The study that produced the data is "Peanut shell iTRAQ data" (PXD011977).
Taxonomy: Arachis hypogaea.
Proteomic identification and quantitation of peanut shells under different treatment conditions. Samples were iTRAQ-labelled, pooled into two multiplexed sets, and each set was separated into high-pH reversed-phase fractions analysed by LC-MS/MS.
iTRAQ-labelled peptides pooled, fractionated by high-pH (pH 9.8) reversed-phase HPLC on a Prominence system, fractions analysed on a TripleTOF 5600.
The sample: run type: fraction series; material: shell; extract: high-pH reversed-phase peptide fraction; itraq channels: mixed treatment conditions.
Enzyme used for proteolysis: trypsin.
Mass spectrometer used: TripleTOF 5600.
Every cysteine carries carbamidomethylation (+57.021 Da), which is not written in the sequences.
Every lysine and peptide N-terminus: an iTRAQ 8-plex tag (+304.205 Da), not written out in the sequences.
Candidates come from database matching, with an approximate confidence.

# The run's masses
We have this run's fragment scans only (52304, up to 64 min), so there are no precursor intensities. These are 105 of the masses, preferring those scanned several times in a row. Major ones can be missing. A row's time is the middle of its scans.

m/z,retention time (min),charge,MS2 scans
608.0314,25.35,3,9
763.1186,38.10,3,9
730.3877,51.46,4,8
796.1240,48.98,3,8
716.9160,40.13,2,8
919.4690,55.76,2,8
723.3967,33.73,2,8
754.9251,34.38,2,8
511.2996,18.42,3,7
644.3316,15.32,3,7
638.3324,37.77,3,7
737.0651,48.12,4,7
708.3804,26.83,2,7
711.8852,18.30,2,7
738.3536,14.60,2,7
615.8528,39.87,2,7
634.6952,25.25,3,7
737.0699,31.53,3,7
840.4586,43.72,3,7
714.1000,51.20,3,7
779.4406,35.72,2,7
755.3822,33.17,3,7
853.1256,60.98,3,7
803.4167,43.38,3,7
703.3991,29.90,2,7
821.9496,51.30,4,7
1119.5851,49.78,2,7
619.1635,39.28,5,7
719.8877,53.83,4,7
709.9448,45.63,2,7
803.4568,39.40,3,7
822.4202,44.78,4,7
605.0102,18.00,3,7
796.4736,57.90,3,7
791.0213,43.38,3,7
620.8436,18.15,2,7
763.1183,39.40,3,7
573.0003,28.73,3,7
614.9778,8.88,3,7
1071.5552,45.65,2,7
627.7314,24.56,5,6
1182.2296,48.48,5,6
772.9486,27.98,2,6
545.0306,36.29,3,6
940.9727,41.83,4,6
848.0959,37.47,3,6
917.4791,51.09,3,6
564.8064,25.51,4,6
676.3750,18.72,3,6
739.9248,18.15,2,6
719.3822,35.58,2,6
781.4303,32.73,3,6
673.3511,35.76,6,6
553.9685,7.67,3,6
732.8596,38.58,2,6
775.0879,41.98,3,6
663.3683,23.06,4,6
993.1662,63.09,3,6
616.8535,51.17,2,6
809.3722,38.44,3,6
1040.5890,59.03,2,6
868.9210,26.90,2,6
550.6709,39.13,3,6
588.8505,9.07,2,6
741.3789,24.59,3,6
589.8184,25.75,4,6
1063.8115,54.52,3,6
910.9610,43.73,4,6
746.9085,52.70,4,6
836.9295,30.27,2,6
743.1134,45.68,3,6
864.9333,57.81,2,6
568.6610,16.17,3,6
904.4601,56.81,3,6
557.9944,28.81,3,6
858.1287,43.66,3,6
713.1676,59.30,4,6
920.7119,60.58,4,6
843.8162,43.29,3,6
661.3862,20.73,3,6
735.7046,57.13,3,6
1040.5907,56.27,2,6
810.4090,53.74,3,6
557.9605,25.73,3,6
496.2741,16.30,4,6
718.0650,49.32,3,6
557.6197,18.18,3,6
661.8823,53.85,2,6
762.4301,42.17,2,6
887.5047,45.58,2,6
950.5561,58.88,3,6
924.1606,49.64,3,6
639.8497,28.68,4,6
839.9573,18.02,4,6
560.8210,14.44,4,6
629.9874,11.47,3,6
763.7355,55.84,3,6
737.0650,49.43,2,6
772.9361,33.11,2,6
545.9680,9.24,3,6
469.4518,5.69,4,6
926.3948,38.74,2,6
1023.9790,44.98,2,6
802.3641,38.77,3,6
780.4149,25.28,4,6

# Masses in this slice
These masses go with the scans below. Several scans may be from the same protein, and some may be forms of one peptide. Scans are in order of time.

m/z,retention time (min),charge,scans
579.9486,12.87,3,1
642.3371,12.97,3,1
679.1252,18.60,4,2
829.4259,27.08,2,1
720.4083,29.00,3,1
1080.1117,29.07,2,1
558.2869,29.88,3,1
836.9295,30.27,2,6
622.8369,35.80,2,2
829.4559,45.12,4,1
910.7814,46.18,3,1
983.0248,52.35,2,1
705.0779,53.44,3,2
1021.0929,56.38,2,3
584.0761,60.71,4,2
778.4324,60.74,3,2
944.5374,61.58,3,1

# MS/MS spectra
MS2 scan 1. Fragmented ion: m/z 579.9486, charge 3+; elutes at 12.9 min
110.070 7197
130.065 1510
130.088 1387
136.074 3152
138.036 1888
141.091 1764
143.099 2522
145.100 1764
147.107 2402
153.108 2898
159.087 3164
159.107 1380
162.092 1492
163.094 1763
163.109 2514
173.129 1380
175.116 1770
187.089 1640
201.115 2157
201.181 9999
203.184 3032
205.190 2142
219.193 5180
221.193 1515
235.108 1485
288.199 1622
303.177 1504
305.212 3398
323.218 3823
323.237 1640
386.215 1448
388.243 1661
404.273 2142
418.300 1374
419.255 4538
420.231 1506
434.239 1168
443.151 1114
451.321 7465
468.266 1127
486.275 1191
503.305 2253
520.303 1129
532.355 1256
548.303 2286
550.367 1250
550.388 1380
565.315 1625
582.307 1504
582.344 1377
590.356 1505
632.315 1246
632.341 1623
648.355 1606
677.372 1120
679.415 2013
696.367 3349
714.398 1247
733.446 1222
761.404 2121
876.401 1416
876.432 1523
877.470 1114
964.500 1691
Match: NEQWDEESLQR
Estimated probability: 65%
Source protein: Major facilitator superfamily (MFS) profile domain-containing protein (Ahy_A08g037780, A0A445BRW9), if the peptide is right
Matched peaks: 175.116 [y(1)]; 303.177 [y(2)]; 632.341 [y(5)]; 876.401 [y(7)]; 419.255 [b(1)]; 548.303 [b(2)]; 486.275 [y(4)-17]; 520.303 [a(2)]; 648.355 [a(3)]; 305.212 [whole tag]

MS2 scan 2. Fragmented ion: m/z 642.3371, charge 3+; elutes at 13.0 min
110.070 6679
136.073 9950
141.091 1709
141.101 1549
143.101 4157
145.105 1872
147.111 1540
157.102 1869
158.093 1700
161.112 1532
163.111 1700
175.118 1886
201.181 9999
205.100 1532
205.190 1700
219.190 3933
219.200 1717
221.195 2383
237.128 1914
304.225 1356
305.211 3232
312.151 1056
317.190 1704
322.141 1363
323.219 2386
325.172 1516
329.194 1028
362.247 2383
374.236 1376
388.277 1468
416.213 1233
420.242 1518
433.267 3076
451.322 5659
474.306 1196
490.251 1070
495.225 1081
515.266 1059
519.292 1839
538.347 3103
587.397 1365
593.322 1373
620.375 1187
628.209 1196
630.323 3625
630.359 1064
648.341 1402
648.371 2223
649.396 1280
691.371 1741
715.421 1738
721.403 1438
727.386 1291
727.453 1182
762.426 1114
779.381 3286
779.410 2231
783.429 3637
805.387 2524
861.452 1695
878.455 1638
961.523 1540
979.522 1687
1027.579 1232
Match: QGGTMVTYGGMSK
Estimated probability: 99%
Source protein: Enoyl-[acyl-carrier-protein] reductase, mitochondrial (Ahy_A08g039246, A0A445BVQ2)
Matched peaks: 451.322 [y(1)]; 538.347 [y(2)]; 783.429 [y(5)]; 433.267 [b(1)]; 648.371 [b(4)]; 779.410 [b(5)]; 878.455 [b(6)]; 979.522 [b(7)]; 515.266 [y(7)-18^2]; 630.323 [y(9)-18^2]; 630.359 [b(4)-18]; 861.452 [b(6)-17]; 961.523 [b(7)-18]; 322.141 [TYG internal]; 495.225 [MVTY internal]; 136.073 [Imm-Y]; 305.211 [whole tag]

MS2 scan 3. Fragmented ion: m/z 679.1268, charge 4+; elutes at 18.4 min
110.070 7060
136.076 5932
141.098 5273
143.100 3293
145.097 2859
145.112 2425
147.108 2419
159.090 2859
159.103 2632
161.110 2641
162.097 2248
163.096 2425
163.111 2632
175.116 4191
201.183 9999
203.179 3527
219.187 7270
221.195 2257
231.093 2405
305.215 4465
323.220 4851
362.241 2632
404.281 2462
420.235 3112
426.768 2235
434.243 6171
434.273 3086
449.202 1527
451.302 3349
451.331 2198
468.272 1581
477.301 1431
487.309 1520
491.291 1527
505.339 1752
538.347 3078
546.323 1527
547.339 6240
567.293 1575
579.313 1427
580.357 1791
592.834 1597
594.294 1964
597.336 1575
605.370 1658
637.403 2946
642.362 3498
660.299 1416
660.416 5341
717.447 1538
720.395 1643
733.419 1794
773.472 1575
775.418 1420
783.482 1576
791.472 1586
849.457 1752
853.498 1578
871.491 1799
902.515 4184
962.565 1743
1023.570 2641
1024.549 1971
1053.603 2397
Match: ELIGGQPVGPAMVHPSETASK
Estimated probability: 90%
Source protein: Major facilitator superfamily (MFS) profile domain-containing protein (Ahy_A08g037780, A0A445BRW9)
Matched peaks: 538.347 [y(2)]; 420.235 [y(5)^2]; 1023.570 [y(7)]; 547.339 [b(2)]; 660.416 [b(3)]; 717.447 [b(4)]; 902.515 [b(6)]; 849.457 [y(14)-17^2]; 110.070 [Imm-H]

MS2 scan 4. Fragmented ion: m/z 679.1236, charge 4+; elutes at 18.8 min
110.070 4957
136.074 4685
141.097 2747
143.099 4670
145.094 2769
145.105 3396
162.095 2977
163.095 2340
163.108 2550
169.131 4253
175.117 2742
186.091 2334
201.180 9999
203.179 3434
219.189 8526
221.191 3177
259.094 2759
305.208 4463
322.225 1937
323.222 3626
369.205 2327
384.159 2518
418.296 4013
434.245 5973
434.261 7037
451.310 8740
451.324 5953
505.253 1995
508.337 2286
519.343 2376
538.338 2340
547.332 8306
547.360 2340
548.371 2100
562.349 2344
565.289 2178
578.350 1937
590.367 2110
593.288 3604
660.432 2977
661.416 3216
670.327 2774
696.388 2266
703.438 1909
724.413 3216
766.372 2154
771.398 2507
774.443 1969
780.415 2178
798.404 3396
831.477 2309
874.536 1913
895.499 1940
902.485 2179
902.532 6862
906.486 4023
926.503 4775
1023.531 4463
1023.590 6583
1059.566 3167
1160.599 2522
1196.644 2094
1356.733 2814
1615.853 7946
The same precursor as scan 3 and at about the same time. Shared peaks include scan 3's b(2), b(3) and b(6).
Match: ELIGGQPVGPAMVHPSETASK
Estimated probability: 90%
Source protein: Major facilitator superfamily (MFS) profile domain-containing protein (Ahy_A08g037780, A0A445BRW9)
Matched peaks: 451.324 [y(1)]; 926.503 [y(6)]; 1160.599 [y(8)]; 1615.853 [y(13)]; 906.486 [y(15)^2]; 434.261 [b(1)]; 547.332 [b(2)]; 660.432 [b(3)]; 902.532 [b(6)]; 771.398 [y(12)-17^2]; 519.343 [a(2)]; 874.536 [a(6)]; 110.070 [Imm-H]

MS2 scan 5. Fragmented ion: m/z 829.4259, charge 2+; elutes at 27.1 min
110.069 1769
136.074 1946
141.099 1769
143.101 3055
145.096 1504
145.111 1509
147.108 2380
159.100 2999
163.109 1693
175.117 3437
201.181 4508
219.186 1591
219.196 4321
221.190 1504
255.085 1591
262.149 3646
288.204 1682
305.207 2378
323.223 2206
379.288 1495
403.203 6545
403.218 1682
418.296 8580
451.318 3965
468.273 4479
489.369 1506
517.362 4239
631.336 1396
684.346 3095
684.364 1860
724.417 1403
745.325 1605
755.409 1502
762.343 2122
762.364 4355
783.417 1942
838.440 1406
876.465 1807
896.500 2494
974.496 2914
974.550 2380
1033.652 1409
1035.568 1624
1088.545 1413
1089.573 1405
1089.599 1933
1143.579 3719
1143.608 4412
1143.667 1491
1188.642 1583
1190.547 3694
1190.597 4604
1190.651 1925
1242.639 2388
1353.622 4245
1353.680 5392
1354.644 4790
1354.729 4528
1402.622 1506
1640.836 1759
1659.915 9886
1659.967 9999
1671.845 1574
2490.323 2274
Match: YTDVLPFDNNR
Estimated probability: 99%
Source protein: protein-tyrosine-phosphatase (Ahy_A09g041571, A0A445BD55)
Matched peaks: 175.117 [y(1)]; 403.203 [y(3)]; 762.343 [y(6)]; 974.496 [y(8)]; 1190.597 [y(10)]; 468.273 [b(1)]; 684.346 [b(3)]; 783.417 [b(4)]; 896.500 [b(5)]; 745.325 [y(6)-17]; 136.074 [Imm-Y]

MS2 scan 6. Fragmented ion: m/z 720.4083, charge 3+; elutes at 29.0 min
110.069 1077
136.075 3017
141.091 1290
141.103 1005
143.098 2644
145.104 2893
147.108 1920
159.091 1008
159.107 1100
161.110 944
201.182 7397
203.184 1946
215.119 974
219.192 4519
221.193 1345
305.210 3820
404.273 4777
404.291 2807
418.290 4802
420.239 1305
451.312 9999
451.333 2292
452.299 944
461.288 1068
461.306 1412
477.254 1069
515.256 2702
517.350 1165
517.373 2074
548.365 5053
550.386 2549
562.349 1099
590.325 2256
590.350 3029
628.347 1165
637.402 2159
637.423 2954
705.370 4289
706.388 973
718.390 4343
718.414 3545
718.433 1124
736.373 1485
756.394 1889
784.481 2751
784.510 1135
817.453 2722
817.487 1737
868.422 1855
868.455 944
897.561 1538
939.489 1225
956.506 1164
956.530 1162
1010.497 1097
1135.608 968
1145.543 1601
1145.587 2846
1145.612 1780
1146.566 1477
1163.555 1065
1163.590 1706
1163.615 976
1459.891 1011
Match: VGEQVSDGSVLFSVK
Estimated probability: 99%
Source protein: Methylcrotonoyl-CoA carboxylase subunit alpha (Ahy_A02g008765, A0A445EFE9)
Matched peaks: 451.312 [y(1)]; 550.386 [y(2)]; 637.423 [y(3)]; 784.481 [y(4)]; 897.561 [y(5)]; 404.291 [b(1)]; 461.306 [b(2)]; 590.350 [b(3)]; 718.414 [b(4)]; 817.487 [b(5)]; 1163.590 [b(9)]; 1145.587 [b(9)-18]; 1146.566 [b(9)-17]; 562.349 [a(3)]

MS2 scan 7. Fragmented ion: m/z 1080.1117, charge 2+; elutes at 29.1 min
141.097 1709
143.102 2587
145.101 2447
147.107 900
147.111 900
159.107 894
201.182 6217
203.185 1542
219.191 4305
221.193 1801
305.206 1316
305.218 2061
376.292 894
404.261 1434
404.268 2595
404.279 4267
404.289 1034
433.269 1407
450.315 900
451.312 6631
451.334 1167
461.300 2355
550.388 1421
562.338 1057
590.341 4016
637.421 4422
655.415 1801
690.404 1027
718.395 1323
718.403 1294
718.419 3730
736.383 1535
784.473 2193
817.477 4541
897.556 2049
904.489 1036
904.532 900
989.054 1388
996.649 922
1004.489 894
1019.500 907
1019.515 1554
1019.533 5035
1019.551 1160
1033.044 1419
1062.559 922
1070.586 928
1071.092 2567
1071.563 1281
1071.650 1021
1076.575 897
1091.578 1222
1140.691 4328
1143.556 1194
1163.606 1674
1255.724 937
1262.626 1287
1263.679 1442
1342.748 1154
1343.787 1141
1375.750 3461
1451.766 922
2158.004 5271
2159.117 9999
Same neutral mass as scan 6, at another charge and at about the same time. Recurring here: scan 6's b(4), b(5), b(9), y(1), y(2), y(3), y(4) and y(5).
Match: VGEQVSDGSVLFSVK
Estimated probability: 99%
Source protein: Methylcrotonoyl-CoA carboxylase subunit alpha (Ahy_A02g008765, A0A445EFE9)
Matched peaks: 451.312 [y(1)]; 550.388 [y(2)]; 637.421 [y(3)]; 784.473 [y(4)]; 897.556 [y(5)]; 996.649 [y(6)]; 1140.691 [y(8)]; 1255.724 [y(9)]; 1342.748 [y(10)]; 404.279 [b(1)]; 461.300 [b(2)]; 590.341 [b(3)]; 718.403 [b(4)]; 817.477 [b(5)]; 904.489 [b(6)]; 1019.533 [b(7)]; 1163.606 [b(9)]; 1375.750 [b(11)]; 562.338 [y(8)-17^2]; 376.292 [a(1)]; 690.404 [a(4)]; 1071.092 [parent-18^2]

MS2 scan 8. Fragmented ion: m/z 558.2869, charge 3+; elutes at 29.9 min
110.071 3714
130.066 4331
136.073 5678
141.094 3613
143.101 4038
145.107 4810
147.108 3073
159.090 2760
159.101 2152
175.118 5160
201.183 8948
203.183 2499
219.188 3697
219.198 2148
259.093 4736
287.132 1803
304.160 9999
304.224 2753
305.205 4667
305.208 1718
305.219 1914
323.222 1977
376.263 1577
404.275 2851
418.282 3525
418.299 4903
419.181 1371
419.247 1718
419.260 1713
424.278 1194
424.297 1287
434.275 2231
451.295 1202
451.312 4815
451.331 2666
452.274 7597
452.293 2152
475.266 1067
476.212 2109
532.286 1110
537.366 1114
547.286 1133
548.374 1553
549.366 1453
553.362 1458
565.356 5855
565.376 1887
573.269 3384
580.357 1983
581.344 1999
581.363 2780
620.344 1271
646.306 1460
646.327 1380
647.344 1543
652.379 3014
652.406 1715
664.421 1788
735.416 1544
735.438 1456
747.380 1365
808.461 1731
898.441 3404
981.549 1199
Match: FLVSDSFPGN[Deamidated]ER
Estimated probability: 98%
Source protein: NADP-dependent glyceraldehyde-3-phosphate dehydrogenase (Ahy_A01g001353, A0A445ENB5)
Matched peaks: 175.118 [y(1)]; 304.160 [y(2)]; 419.181 [y(3)]; 476.212 [y(4)]; 573.269 [y(5)]; 287.132 [y(5)^2]; 452.274 [b(1)]; 565.356 [b(2)]; 664.421 [b(3)]; 424.278 [a(1)]; 537.366 [a(2)]; 305.208 [whole tag]

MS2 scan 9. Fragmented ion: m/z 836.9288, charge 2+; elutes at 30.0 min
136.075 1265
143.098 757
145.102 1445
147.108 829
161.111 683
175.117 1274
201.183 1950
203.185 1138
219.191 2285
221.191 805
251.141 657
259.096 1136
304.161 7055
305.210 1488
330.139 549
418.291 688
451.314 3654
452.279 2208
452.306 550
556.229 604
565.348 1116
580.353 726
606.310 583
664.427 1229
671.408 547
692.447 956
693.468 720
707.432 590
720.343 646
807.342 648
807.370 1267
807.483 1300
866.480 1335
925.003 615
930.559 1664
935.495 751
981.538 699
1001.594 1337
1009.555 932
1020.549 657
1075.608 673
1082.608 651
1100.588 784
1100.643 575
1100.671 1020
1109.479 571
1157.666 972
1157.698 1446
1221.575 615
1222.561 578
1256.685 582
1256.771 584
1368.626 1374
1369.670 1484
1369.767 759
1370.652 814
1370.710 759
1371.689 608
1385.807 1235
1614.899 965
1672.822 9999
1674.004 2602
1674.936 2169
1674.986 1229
The same neutral mass as scan 8, at another charge and at about the same time. The peaks in common include that scan's b(1), b(3), y(1) and y(2).
Match: FLVSDSFPGN[Deamidated]ER
Estimated probability: 99%
Source protein: NADP-dependent glyceraldehyde-3-phosphate dehydrogenase (Ahy_A01g001353, A0A445ENB5)
Matched peaks: 175.117 [y(1)]; 304.161 [y(2)]; 720.343 [y(6)]; 807.370 [y(7)]; 1221.575 [y(11)]; 452.279 [b(1)]; 664.427 [b(3)]; 866.480 [b(5)]; 1100.588 [b(7)]; 1369.670 [b(10)]; 556.229 [y(5)-17]; 305.210 [whole tag]

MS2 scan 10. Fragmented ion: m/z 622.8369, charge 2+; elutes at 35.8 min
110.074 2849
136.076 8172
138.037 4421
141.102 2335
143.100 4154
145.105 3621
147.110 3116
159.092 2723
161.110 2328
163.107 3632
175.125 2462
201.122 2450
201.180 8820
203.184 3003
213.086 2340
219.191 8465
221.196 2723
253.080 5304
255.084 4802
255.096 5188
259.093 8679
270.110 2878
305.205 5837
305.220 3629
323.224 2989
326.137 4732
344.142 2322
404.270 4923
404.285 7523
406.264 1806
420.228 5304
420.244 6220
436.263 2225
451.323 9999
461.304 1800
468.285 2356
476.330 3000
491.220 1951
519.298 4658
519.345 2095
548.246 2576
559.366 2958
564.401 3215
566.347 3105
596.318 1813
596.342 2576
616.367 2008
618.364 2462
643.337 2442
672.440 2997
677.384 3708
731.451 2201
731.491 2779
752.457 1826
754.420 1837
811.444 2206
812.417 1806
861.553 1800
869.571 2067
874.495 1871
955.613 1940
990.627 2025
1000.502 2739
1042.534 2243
Match: unknown

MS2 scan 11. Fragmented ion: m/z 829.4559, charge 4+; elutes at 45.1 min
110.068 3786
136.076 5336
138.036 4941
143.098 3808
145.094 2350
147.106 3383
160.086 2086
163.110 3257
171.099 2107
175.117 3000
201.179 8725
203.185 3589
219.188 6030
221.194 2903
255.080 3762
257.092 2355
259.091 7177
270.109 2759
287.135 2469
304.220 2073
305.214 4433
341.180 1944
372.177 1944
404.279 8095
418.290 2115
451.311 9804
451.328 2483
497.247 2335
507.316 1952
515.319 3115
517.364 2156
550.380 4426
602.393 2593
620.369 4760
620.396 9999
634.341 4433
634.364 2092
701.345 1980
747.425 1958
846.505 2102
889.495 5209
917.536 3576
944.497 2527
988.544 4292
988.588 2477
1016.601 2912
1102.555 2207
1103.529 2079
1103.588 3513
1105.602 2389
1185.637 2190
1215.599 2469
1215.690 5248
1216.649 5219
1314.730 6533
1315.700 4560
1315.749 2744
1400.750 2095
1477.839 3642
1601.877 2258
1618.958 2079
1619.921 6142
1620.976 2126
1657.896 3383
Match: LVQ[Deamidated]QEGLAALFSGVSATVLRQTLYSTTR
Estimated probability: 15%
Other contenders: LVQQ[Deamidated]EGLAALFSGVSATVLRQTLYSTTR (15%)
Same sequence; the site is what is uncertain.
Source protein: Mitochondrial uncoupling protein (Ahy_Scaffold1g107511, A0A444WW58), if the peptide is right
Matched peaks, taking the likeliest candidate: 175.117 [y(1)]; 418.290 [b(1)]; 517.364 [b(2)]; 1215.690 [b(9)]; 1619.921 [b(13)]; 1601.877 [b(13)-18]; 136.076 [Imm-Y]; 305.214 [whole tag]

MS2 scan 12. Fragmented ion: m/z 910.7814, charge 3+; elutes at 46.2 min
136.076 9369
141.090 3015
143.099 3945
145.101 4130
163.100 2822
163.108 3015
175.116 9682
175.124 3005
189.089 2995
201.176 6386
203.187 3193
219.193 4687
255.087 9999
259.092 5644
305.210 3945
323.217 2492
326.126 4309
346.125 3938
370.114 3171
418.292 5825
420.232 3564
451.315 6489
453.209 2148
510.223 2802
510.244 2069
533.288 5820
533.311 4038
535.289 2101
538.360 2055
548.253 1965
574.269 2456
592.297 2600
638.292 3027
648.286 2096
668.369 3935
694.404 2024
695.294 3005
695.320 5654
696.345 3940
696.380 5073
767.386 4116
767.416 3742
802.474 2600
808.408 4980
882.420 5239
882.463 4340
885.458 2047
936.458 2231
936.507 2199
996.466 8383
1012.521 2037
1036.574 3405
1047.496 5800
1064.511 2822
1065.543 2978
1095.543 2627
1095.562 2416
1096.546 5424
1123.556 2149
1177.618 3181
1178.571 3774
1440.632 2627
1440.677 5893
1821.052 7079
Match: GGNYADNVSEELLQQIGQGYDR
Estimated probability: 99%
Source protein: Uncharacterized protein (Ahy_A07g032048, A0A445C5Z4)
Matched peaks: 175.116 [y(1)]; 453.209 [y(3)]; 510.223 [y(4)]; 638.292 [y(5)]; 695.320 [y(6)]; 808.408 [y(7)]; 936.458 [y(8)]; 1064.511 [y(9)]; 1177.618 [y(10)]; 533.288 [b(3)]; 767.386 [b(5)]; 882.420 [b(6)]; 996.466 [b(7)]; 1095.543 [b(8)]; 1440.677 [b(11)]; 1047.496 [y(9)-17]; 346.125 [SEE internal]; 136.076 [Imm-Y]; 305.210 [whole tag]

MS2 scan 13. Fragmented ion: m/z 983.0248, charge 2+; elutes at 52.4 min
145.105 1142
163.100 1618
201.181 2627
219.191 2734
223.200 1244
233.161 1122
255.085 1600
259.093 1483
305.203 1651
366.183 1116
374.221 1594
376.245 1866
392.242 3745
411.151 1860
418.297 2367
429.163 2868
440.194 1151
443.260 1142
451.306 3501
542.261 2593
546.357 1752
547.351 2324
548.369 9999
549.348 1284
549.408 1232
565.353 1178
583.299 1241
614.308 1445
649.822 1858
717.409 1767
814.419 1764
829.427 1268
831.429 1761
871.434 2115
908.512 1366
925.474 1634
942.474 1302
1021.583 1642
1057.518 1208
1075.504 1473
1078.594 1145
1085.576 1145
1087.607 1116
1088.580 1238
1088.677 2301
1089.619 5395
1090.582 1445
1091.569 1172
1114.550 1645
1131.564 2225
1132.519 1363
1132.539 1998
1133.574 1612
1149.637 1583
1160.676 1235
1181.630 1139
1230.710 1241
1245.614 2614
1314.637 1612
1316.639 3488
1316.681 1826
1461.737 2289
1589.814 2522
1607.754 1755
Match: no confident match

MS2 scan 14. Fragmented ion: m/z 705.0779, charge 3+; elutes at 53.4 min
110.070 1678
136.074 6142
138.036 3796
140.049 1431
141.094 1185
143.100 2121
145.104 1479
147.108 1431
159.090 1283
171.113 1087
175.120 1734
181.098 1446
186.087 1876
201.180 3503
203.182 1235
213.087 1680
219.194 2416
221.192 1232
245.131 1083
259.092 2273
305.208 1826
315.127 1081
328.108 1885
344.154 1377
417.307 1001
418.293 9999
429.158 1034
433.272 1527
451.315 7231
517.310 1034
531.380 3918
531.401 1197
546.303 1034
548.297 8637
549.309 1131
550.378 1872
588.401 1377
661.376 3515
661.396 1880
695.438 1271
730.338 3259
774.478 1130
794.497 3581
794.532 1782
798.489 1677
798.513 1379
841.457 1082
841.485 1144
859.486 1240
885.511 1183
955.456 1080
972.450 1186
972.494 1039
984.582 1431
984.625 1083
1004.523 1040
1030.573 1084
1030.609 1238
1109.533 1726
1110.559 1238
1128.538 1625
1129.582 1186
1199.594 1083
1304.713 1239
Match: ILQDAGQVVSPALSALAR
Estimated probability: 99%
Source protein: RNA helicase (Ahy_A01g002163, A0A445EQ70)
Matched peaks: 175.120 [y(1)]; 517.310 [y(5)]; 798.489 [y(8)]; 885.511 [y(9)]; 984.582 [y(10)]; 418.293 [b(1)]; 531.380 [b(2)]; 774.478 [b(4)]; 1030.573 [b(7)]; 661.376 [y(14)-18^2]; 315.127 [QDA internal]

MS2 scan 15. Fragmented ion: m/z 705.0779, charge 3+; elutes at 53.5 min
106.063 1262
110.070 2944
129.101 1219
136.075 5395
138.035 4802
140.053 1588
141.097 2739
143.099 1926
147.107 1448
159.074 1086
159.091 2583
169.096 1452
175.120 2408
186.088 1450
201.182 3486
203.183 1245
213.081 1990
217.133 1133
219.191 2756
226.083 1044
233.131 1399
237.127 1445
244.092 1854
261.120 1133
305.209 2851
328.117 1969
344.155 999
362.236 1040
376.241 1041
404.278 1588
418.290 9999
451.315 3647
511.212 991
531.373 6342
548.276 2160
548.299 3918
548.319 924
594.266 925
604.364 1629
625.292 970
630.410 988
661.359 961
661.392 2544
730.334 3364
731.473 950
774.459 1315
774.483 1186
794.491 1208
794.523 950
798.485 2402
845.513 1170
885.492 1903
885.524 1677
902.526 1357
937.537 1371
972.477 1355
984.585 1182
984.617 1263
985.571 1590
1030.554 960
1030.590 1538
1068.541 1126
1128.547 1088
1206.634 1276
The same precursor as scan 14 and at about the same time. Recurring here: scan 14's b(1), b(2), b(7), y(1), y(8), y(9) and y(10).
Match: ILQDAGQVVSPALSALAR
Estimated probability: 99%
Source protein: RNA helicase (Ahy_A01g002163, A0A445EQ70)
Matched peaks: 175.120 [y(1)]; 798.485 [y(8)]; 885.524 [y(9)]; 984.585 [y(10)]; 418.290 [b(1)]; 531.373 [b(2)]; 774.459 [b(4)]; 845.513 [b(5)]; 902.526 [b(6)]; 1030.590 [b(7)]; 661.392 [y(14)-18^2]; 885.492 [b(6)-17]; 244.092 [DAG internal]

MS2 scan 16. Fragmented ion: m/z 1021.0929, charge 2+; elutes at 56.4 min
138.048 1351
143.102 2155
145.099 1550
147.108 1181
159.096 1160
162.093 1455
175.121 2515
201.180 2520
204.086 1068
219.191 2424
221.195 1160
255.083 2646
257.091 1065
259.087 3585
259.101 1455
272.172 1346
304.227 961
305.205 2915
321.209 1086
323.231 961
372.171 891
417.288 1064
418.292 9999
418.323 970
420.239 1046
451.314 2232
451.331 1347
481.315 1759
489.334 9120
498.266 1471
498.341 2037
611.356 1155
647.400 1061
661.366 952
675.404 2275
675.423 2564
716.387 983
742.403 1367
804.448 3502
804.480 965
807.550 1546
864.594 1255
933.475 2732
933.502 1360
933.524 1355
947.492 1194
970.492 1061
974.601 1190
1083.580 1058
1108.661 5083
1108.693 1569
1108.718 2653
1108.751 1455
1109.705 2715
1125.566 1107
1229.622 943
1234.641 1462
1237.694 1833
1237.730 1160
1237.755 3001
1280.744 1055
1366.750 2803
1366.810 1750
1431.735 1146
Match: IAWEEPFGPVLPLIR
Estimated probability: 99%
Source protein: NADP-dependent glyceraldehyde-3-phosphate dehydrogenase (Ahy_A01g001353, A0A445ENB5)
Matched peaks: 175.121 [y(1)]; 498.341 [y(4)]; 807.550 [y(7)]; 1108.693 [y(10)]; 1237.730 [y(11)]; 1366.750 [y(12)]; 418.292 [b(1)]; 489.334 [b(2)]; 675.404 [b(3)]; 804.448 [b(4)]; 933.502 [b(5)]; 1234.641 [b(8)]; 481.315 [y(4)-17]; 611.356 [PFGPVL internal]

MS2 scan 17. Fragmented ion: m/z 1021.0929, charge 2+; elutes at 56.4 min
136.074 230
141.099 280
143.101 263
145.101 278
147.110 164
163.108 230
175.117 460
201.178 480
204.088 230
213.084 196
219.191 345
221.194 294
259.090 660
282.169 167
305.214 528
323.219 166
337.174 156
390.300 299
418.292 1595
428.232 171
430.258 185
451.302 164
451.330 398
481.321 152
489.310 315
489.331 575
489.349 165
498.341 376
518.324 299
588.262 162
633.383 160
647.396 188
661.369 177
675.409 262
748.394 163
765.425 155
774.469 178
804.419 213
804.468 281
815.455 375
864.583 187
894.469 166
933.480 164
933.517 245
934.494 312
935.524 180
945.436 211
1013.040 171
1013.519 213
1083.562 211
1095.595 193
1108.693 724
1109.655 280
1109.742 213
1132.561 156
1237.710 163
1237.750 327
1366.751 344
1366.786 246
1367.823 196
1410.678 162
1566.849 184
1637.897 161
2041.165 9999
The same precursor as scan 16 and at about the same time. Shared peaks include scan 16's b(1), b(2), b(3), b(5), y(1), y(4), y(10) and y(11).
Match: IAWEEPFGPVLPLIR
Estimated probability: 99%
Source protein: NADP-dependent glyceraldehyde-3-phosphate dehydrogenase (Ahy_A01g001353, A0A445ENB5)
Matched peaks: 175.117 [y(1)]; 498.341 [y(4)]; 864.583 [y(8)]; 1108.693 [y(10)]; 1237.750 [y(11)]; 1366.786 [y(12)]; 418.292 [b(1)]; 489.331 [b(2)]; 675.409 [b(3)]; 804.468 [b(4)]; 933.480 [b(5)]; 481.321 [y(4)-17]; 390.300 [a(1)]; 305.214 [whole tag]

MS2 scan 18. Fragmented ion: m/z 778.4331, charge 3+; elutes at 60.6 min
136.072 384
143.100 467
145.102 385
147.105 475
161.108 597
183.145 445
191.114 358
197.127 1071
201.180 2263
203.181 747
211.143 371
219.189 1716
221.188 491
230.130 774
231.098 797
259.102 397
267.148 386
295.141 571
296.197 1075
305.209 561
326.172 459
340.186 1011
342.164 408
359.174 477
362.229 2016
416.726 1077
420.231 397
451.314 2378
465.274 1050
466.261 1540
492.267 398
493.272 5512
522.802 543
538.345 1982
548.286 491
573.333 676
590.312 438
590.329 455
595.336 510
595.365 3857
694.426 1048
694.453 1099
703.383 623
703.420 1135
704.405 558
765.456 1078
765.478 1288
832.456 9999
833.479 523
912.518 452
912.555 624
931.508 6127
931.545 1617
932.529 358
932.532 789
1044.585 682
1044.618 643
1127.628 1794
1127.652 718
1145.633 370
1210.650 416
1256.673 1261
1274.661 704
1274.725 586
Match: GMPLEVITEFFAVGSK
Estimated probability: 99%
Source protein: Major facilitator superfamily (MFS) profile domain-containing protein (Ahy_A08g037780, A0A445BRW9)
Matched peaks: 451.314 [y(1)]; 538.345 [y(2)]; 595.365 [y(3)]; 694.453 [y(4)]; 765.478 [y(5)]; 912.555 [y(6)]; 362.229 [b(1)]; 493.272 [b(2)]; 590.329 [b(3)]; 703.420 [b(4)]; 832.456 [b(5)]; 931.508 [b(6)]; 1044.618 [b(7)]; 1145.633 [b(8)]; 912.518 [y(14)-17^2]; 1127.652 [b(8)-18]; 1256.673 [b(9)-18]; 465.274 [a(2)]; 211.143 [PL internal]; 231.098 [TE internal]; 340.186 [PLE internal]; 305.209 [whole tag]

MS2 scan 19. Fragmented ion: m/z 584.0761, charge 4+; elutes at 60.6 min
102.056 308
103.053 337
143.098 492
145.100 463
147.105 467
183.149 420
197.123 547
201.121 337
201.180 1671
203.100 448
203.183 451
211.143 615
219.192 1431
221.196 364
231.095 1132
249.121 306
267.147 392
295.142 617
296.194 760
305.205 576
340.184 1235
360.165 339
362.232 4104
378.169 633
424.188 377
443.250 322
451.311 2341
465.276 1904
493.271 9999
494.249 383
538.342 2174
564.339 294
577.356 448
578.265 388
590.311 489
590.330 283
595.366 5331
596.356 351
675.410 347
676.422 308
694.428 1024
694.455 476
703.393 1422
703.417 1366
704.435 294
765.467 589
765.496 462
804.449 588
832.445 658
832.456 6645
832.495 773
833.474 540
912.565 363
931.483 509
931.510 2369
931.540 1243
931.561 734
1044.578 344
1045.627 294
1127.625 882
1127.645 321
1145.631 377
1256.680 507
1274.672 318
Same neutral mass as scan 18, at another charge and at about the same time. Recurring here: scan 18's b(4), b(5), b(6), b(8), y(1), y(2), y(3) and y(5).
Match: GMPLEVITEFFAVGSK
Estimated probability: 99%
Source protein: Major facilitator superfamily (MFS) profile domain-containing protein (Ahy_A08g037780, A0A445BRW9)
Matched peaks: 451.311 [y(1)]; 538.342 [y(2)]; 595.366 [y(3)]; 694.428 [y(4)]; 765.467 [y(5)]; 362.232 [b(1)]; 493.271 [b(2)]; 590.330 [b(3)]; 703.417 [b(4)]; 832.456 [b(5)]; 931.510 [b(6)]; 1044.578 [b(7)]; 1145.631 [b(8)]; 1274.672 [b(9)]; 577.356 [y(3)-18]; 676.422 [y(4)-18]; 1127.645 [b(8)-18]; 1256.680 [b(9)-18]; 465.276 [a(2)]; 675.410 [a(4)]; 804.449 [a(5)]; 203.100 [TE-28 internal]; 211.143 [PL internal]; 231.095 [TE internal]; 267.147 [FF-28 internal]; 295.142 [FF internal]; 340.184 [PLE internal]

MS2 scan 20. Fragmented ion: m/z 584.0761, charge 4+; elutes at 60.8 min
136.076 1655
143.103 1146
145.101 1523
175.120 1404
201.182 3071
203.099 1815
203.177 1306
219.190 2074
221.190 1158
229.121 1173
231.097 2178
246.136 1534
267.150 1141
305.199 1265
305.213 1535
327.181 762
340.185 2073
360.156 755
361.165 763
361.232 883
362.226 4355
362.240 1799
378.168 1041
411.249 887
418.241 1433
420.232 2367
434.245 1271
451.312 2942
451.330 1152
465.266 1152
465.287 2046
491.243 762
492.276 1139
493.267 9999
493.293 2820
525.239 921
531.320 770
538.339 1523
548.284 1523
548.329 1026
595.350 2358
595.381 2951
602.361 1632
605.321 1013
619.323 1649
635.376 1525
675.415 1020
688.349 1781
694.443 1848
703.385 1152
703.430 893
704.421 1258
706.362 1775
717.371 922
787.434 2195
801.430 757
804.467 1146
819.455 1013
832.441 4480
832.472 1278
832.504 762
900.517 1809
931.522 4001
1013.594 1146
Same precursor as scan 19 and at about the same time. The peaks in common include that scan's b(1), b(2), b(5), b(6), y(1) and y(4).
Match: GMPLEVITEFFAVGSK
Estimated probability: 90%
Source protein: Major facilitator superfamily (MFS) profile domain-containing protein (Ahy_A08g037780, A0A445BRW9)
Matched peaks: 451.312 [y(1)]; 595.381 [y(3)]; 694.443 [y(4)]; 362.240 [b(1)]; 493.267 [b(2)]; 832.441 [b(5)]; 931.522 [b(6)]; 465.287 [a(2)]; 340.185 [PLE internal]; 360.156 [TEF-18 internal]; 378.168 [TEF internal]; 305.213 [whole tag]

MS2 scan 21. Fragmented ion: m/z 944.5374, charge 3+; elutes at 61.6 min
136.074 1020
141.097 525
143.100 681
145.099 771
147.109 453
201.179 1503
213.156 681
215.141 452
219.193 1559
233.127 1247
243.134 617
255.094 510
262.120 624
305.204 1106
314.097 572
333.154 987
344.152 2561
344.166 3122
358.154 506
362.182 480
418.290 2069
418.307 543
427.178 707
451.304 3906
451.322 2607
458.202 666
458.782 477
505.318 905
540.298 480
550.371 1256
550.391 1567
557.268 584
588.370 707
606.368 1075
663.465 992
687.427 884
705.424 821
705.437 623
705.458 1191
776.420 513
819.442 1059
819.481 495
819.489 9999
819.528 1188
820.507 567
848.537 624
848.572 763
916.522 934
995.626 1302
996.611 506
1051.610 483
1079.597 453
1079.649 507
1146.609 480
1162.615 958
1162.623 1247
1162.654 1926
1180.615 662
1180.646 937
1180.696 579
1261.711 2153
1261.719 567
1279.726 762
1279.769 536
Match: ISTVNPYTVLEDSIFNALVK
Estimated probability: 99%
Source protein: Peptidase A1 domain-containing protein (Ahy_A06g026521, A0A445CKP1)
Matched peaks: 451.322 [y(1)]; 550.391 [y(2)]; 663.465 [y(3)]; 848.537 [y(5)]; 995.626 [y(6)]; 418.290 [b(1)]; 505.318 [b(2)]; 606.368 [b(3)]; 705.437 [b(4)]; 819.489 [b(5)]; 916.522 [b(6)]; 1079.597 [b(7)]; 1180.646 [b(8)]; 1279.726 [b(9)]; 588.370 [b(3)-18]; 687.427 [b(4)-18]; 1162.654 [b(8)-18]; 1261.711 [b(9)-18]; 1051.610 [a(7)]; 213.156 [VL internal]; 243.134 [LE internal]; 333.154 [FNA internal]; 136.074 [Imm-Y]

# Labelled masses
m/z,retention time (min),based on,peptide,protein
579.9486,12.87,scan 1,NEQWDEESLQR (uncertain),"Major facilitator superfamily (MFS) profile domain-containing protein (A0A445BRW9), if the peptide is right"
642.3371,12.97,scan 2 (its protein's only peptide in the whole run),QGGTMVTYGGMSK,"Enoyl-[acyl-carrier-protein] reductase, mitochondrial (A0A445BVQ2) (rests on one peptide)"
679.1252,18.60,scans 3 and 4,ELIGGQPVGPAMVHPSETASK,Major facilitator superfamily (MFS) profile domain-containing protein (A0A445BRW9)
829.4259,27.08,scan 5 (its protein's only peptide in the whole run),YTDVLPFDNNR,protein-tyrosine-phosphatase (A0A445BD55) (rests on one peptide)
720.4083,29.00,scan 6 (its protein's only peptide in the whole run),VGEQVSDGSVLFSVK,Methylcrotonoyl-CoA carboxylase subunit alpha (A0A445EFE9) (rests on one peptide)
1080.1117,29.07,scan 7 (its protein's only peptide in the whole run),VGEQVSDGSVLFSVK,Methylcrotonoyl-CoA carboxylase subunit alpha (A0A445EFE9) (rests on one peptide)
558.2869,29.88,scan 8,FLVSDSFPGN[Deamidated]ER,NADP-dependent glyceraldehyde-3-phosphate dehydrogenase (A0A445ENB5)
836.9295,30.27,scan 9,FLVSDSFPGN[Deamidated]ER,NADP-dependent glyceraldehyde-3-phosphate dehydrogenase (A0A445ENB5)
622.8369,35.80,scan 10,unknown,-
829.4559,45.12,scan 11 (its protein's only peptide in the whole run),LVQ[Deamidated]QEGLAALFSGVSATVLRQTLYSTTR (only a guess),"Mitochondrial uncoupling protein (A0A444WW58), if the peptide is right (rests on one peptide)"
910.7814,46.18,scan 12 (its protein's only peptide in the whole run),GGNYADNVSEELLQQIGQGYDR,Uncharacterized protein (A0A445C5Z4) (rests on one peptide)
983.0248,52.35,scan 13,unknown,-
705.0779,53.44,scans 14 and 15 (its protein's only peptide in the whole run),ILQDAGQVVSPALSALAR,RNA helicase (A0A445EQ70) (rests on one peptide)
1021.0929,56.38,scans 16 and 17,IAWEEPFGPVLPLIR,NADP-dependent glyceraldehyde-3-phosphate dehydrogenase (A0A445ENB5)
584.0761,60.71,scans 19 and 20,GMPLEVITEFFAVGSK,Major facilitator superfamily (MFS) profile domain-containing protein (A0A445BRW9)
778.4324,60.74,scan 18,GMPLEVITEFFAVGSK,Major facilitator superfamily (MFS) profile domain-containing protein (A0A445BRW9)
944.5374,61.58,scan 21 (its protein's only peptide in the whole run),ISTVNPYTVLEDSIFNALVK,Peptidase A1 domain-containing protein (A0A445CKP1) (rests on one peptide)

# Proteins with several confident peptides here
- Scans 3, 4, 18, 19 and 20: 2 peptides of Major facilitator superfamily (MFS) profile domain-containing protein (Ahy_A08g037780, A0A445BRW9). These scans cover residues 501-521 and 735-750 of its 758 residues. Scan 1 may belong here too.
- Scans 8, 9, 16 and 17: 2 peptides of NADP-dependent glyceraldehyde-3-phosphate dehydrogenase (Ahy_A01g001353, A0A445ENB5). These scans cover residues 137-148 and 387-401 of its 496 residues.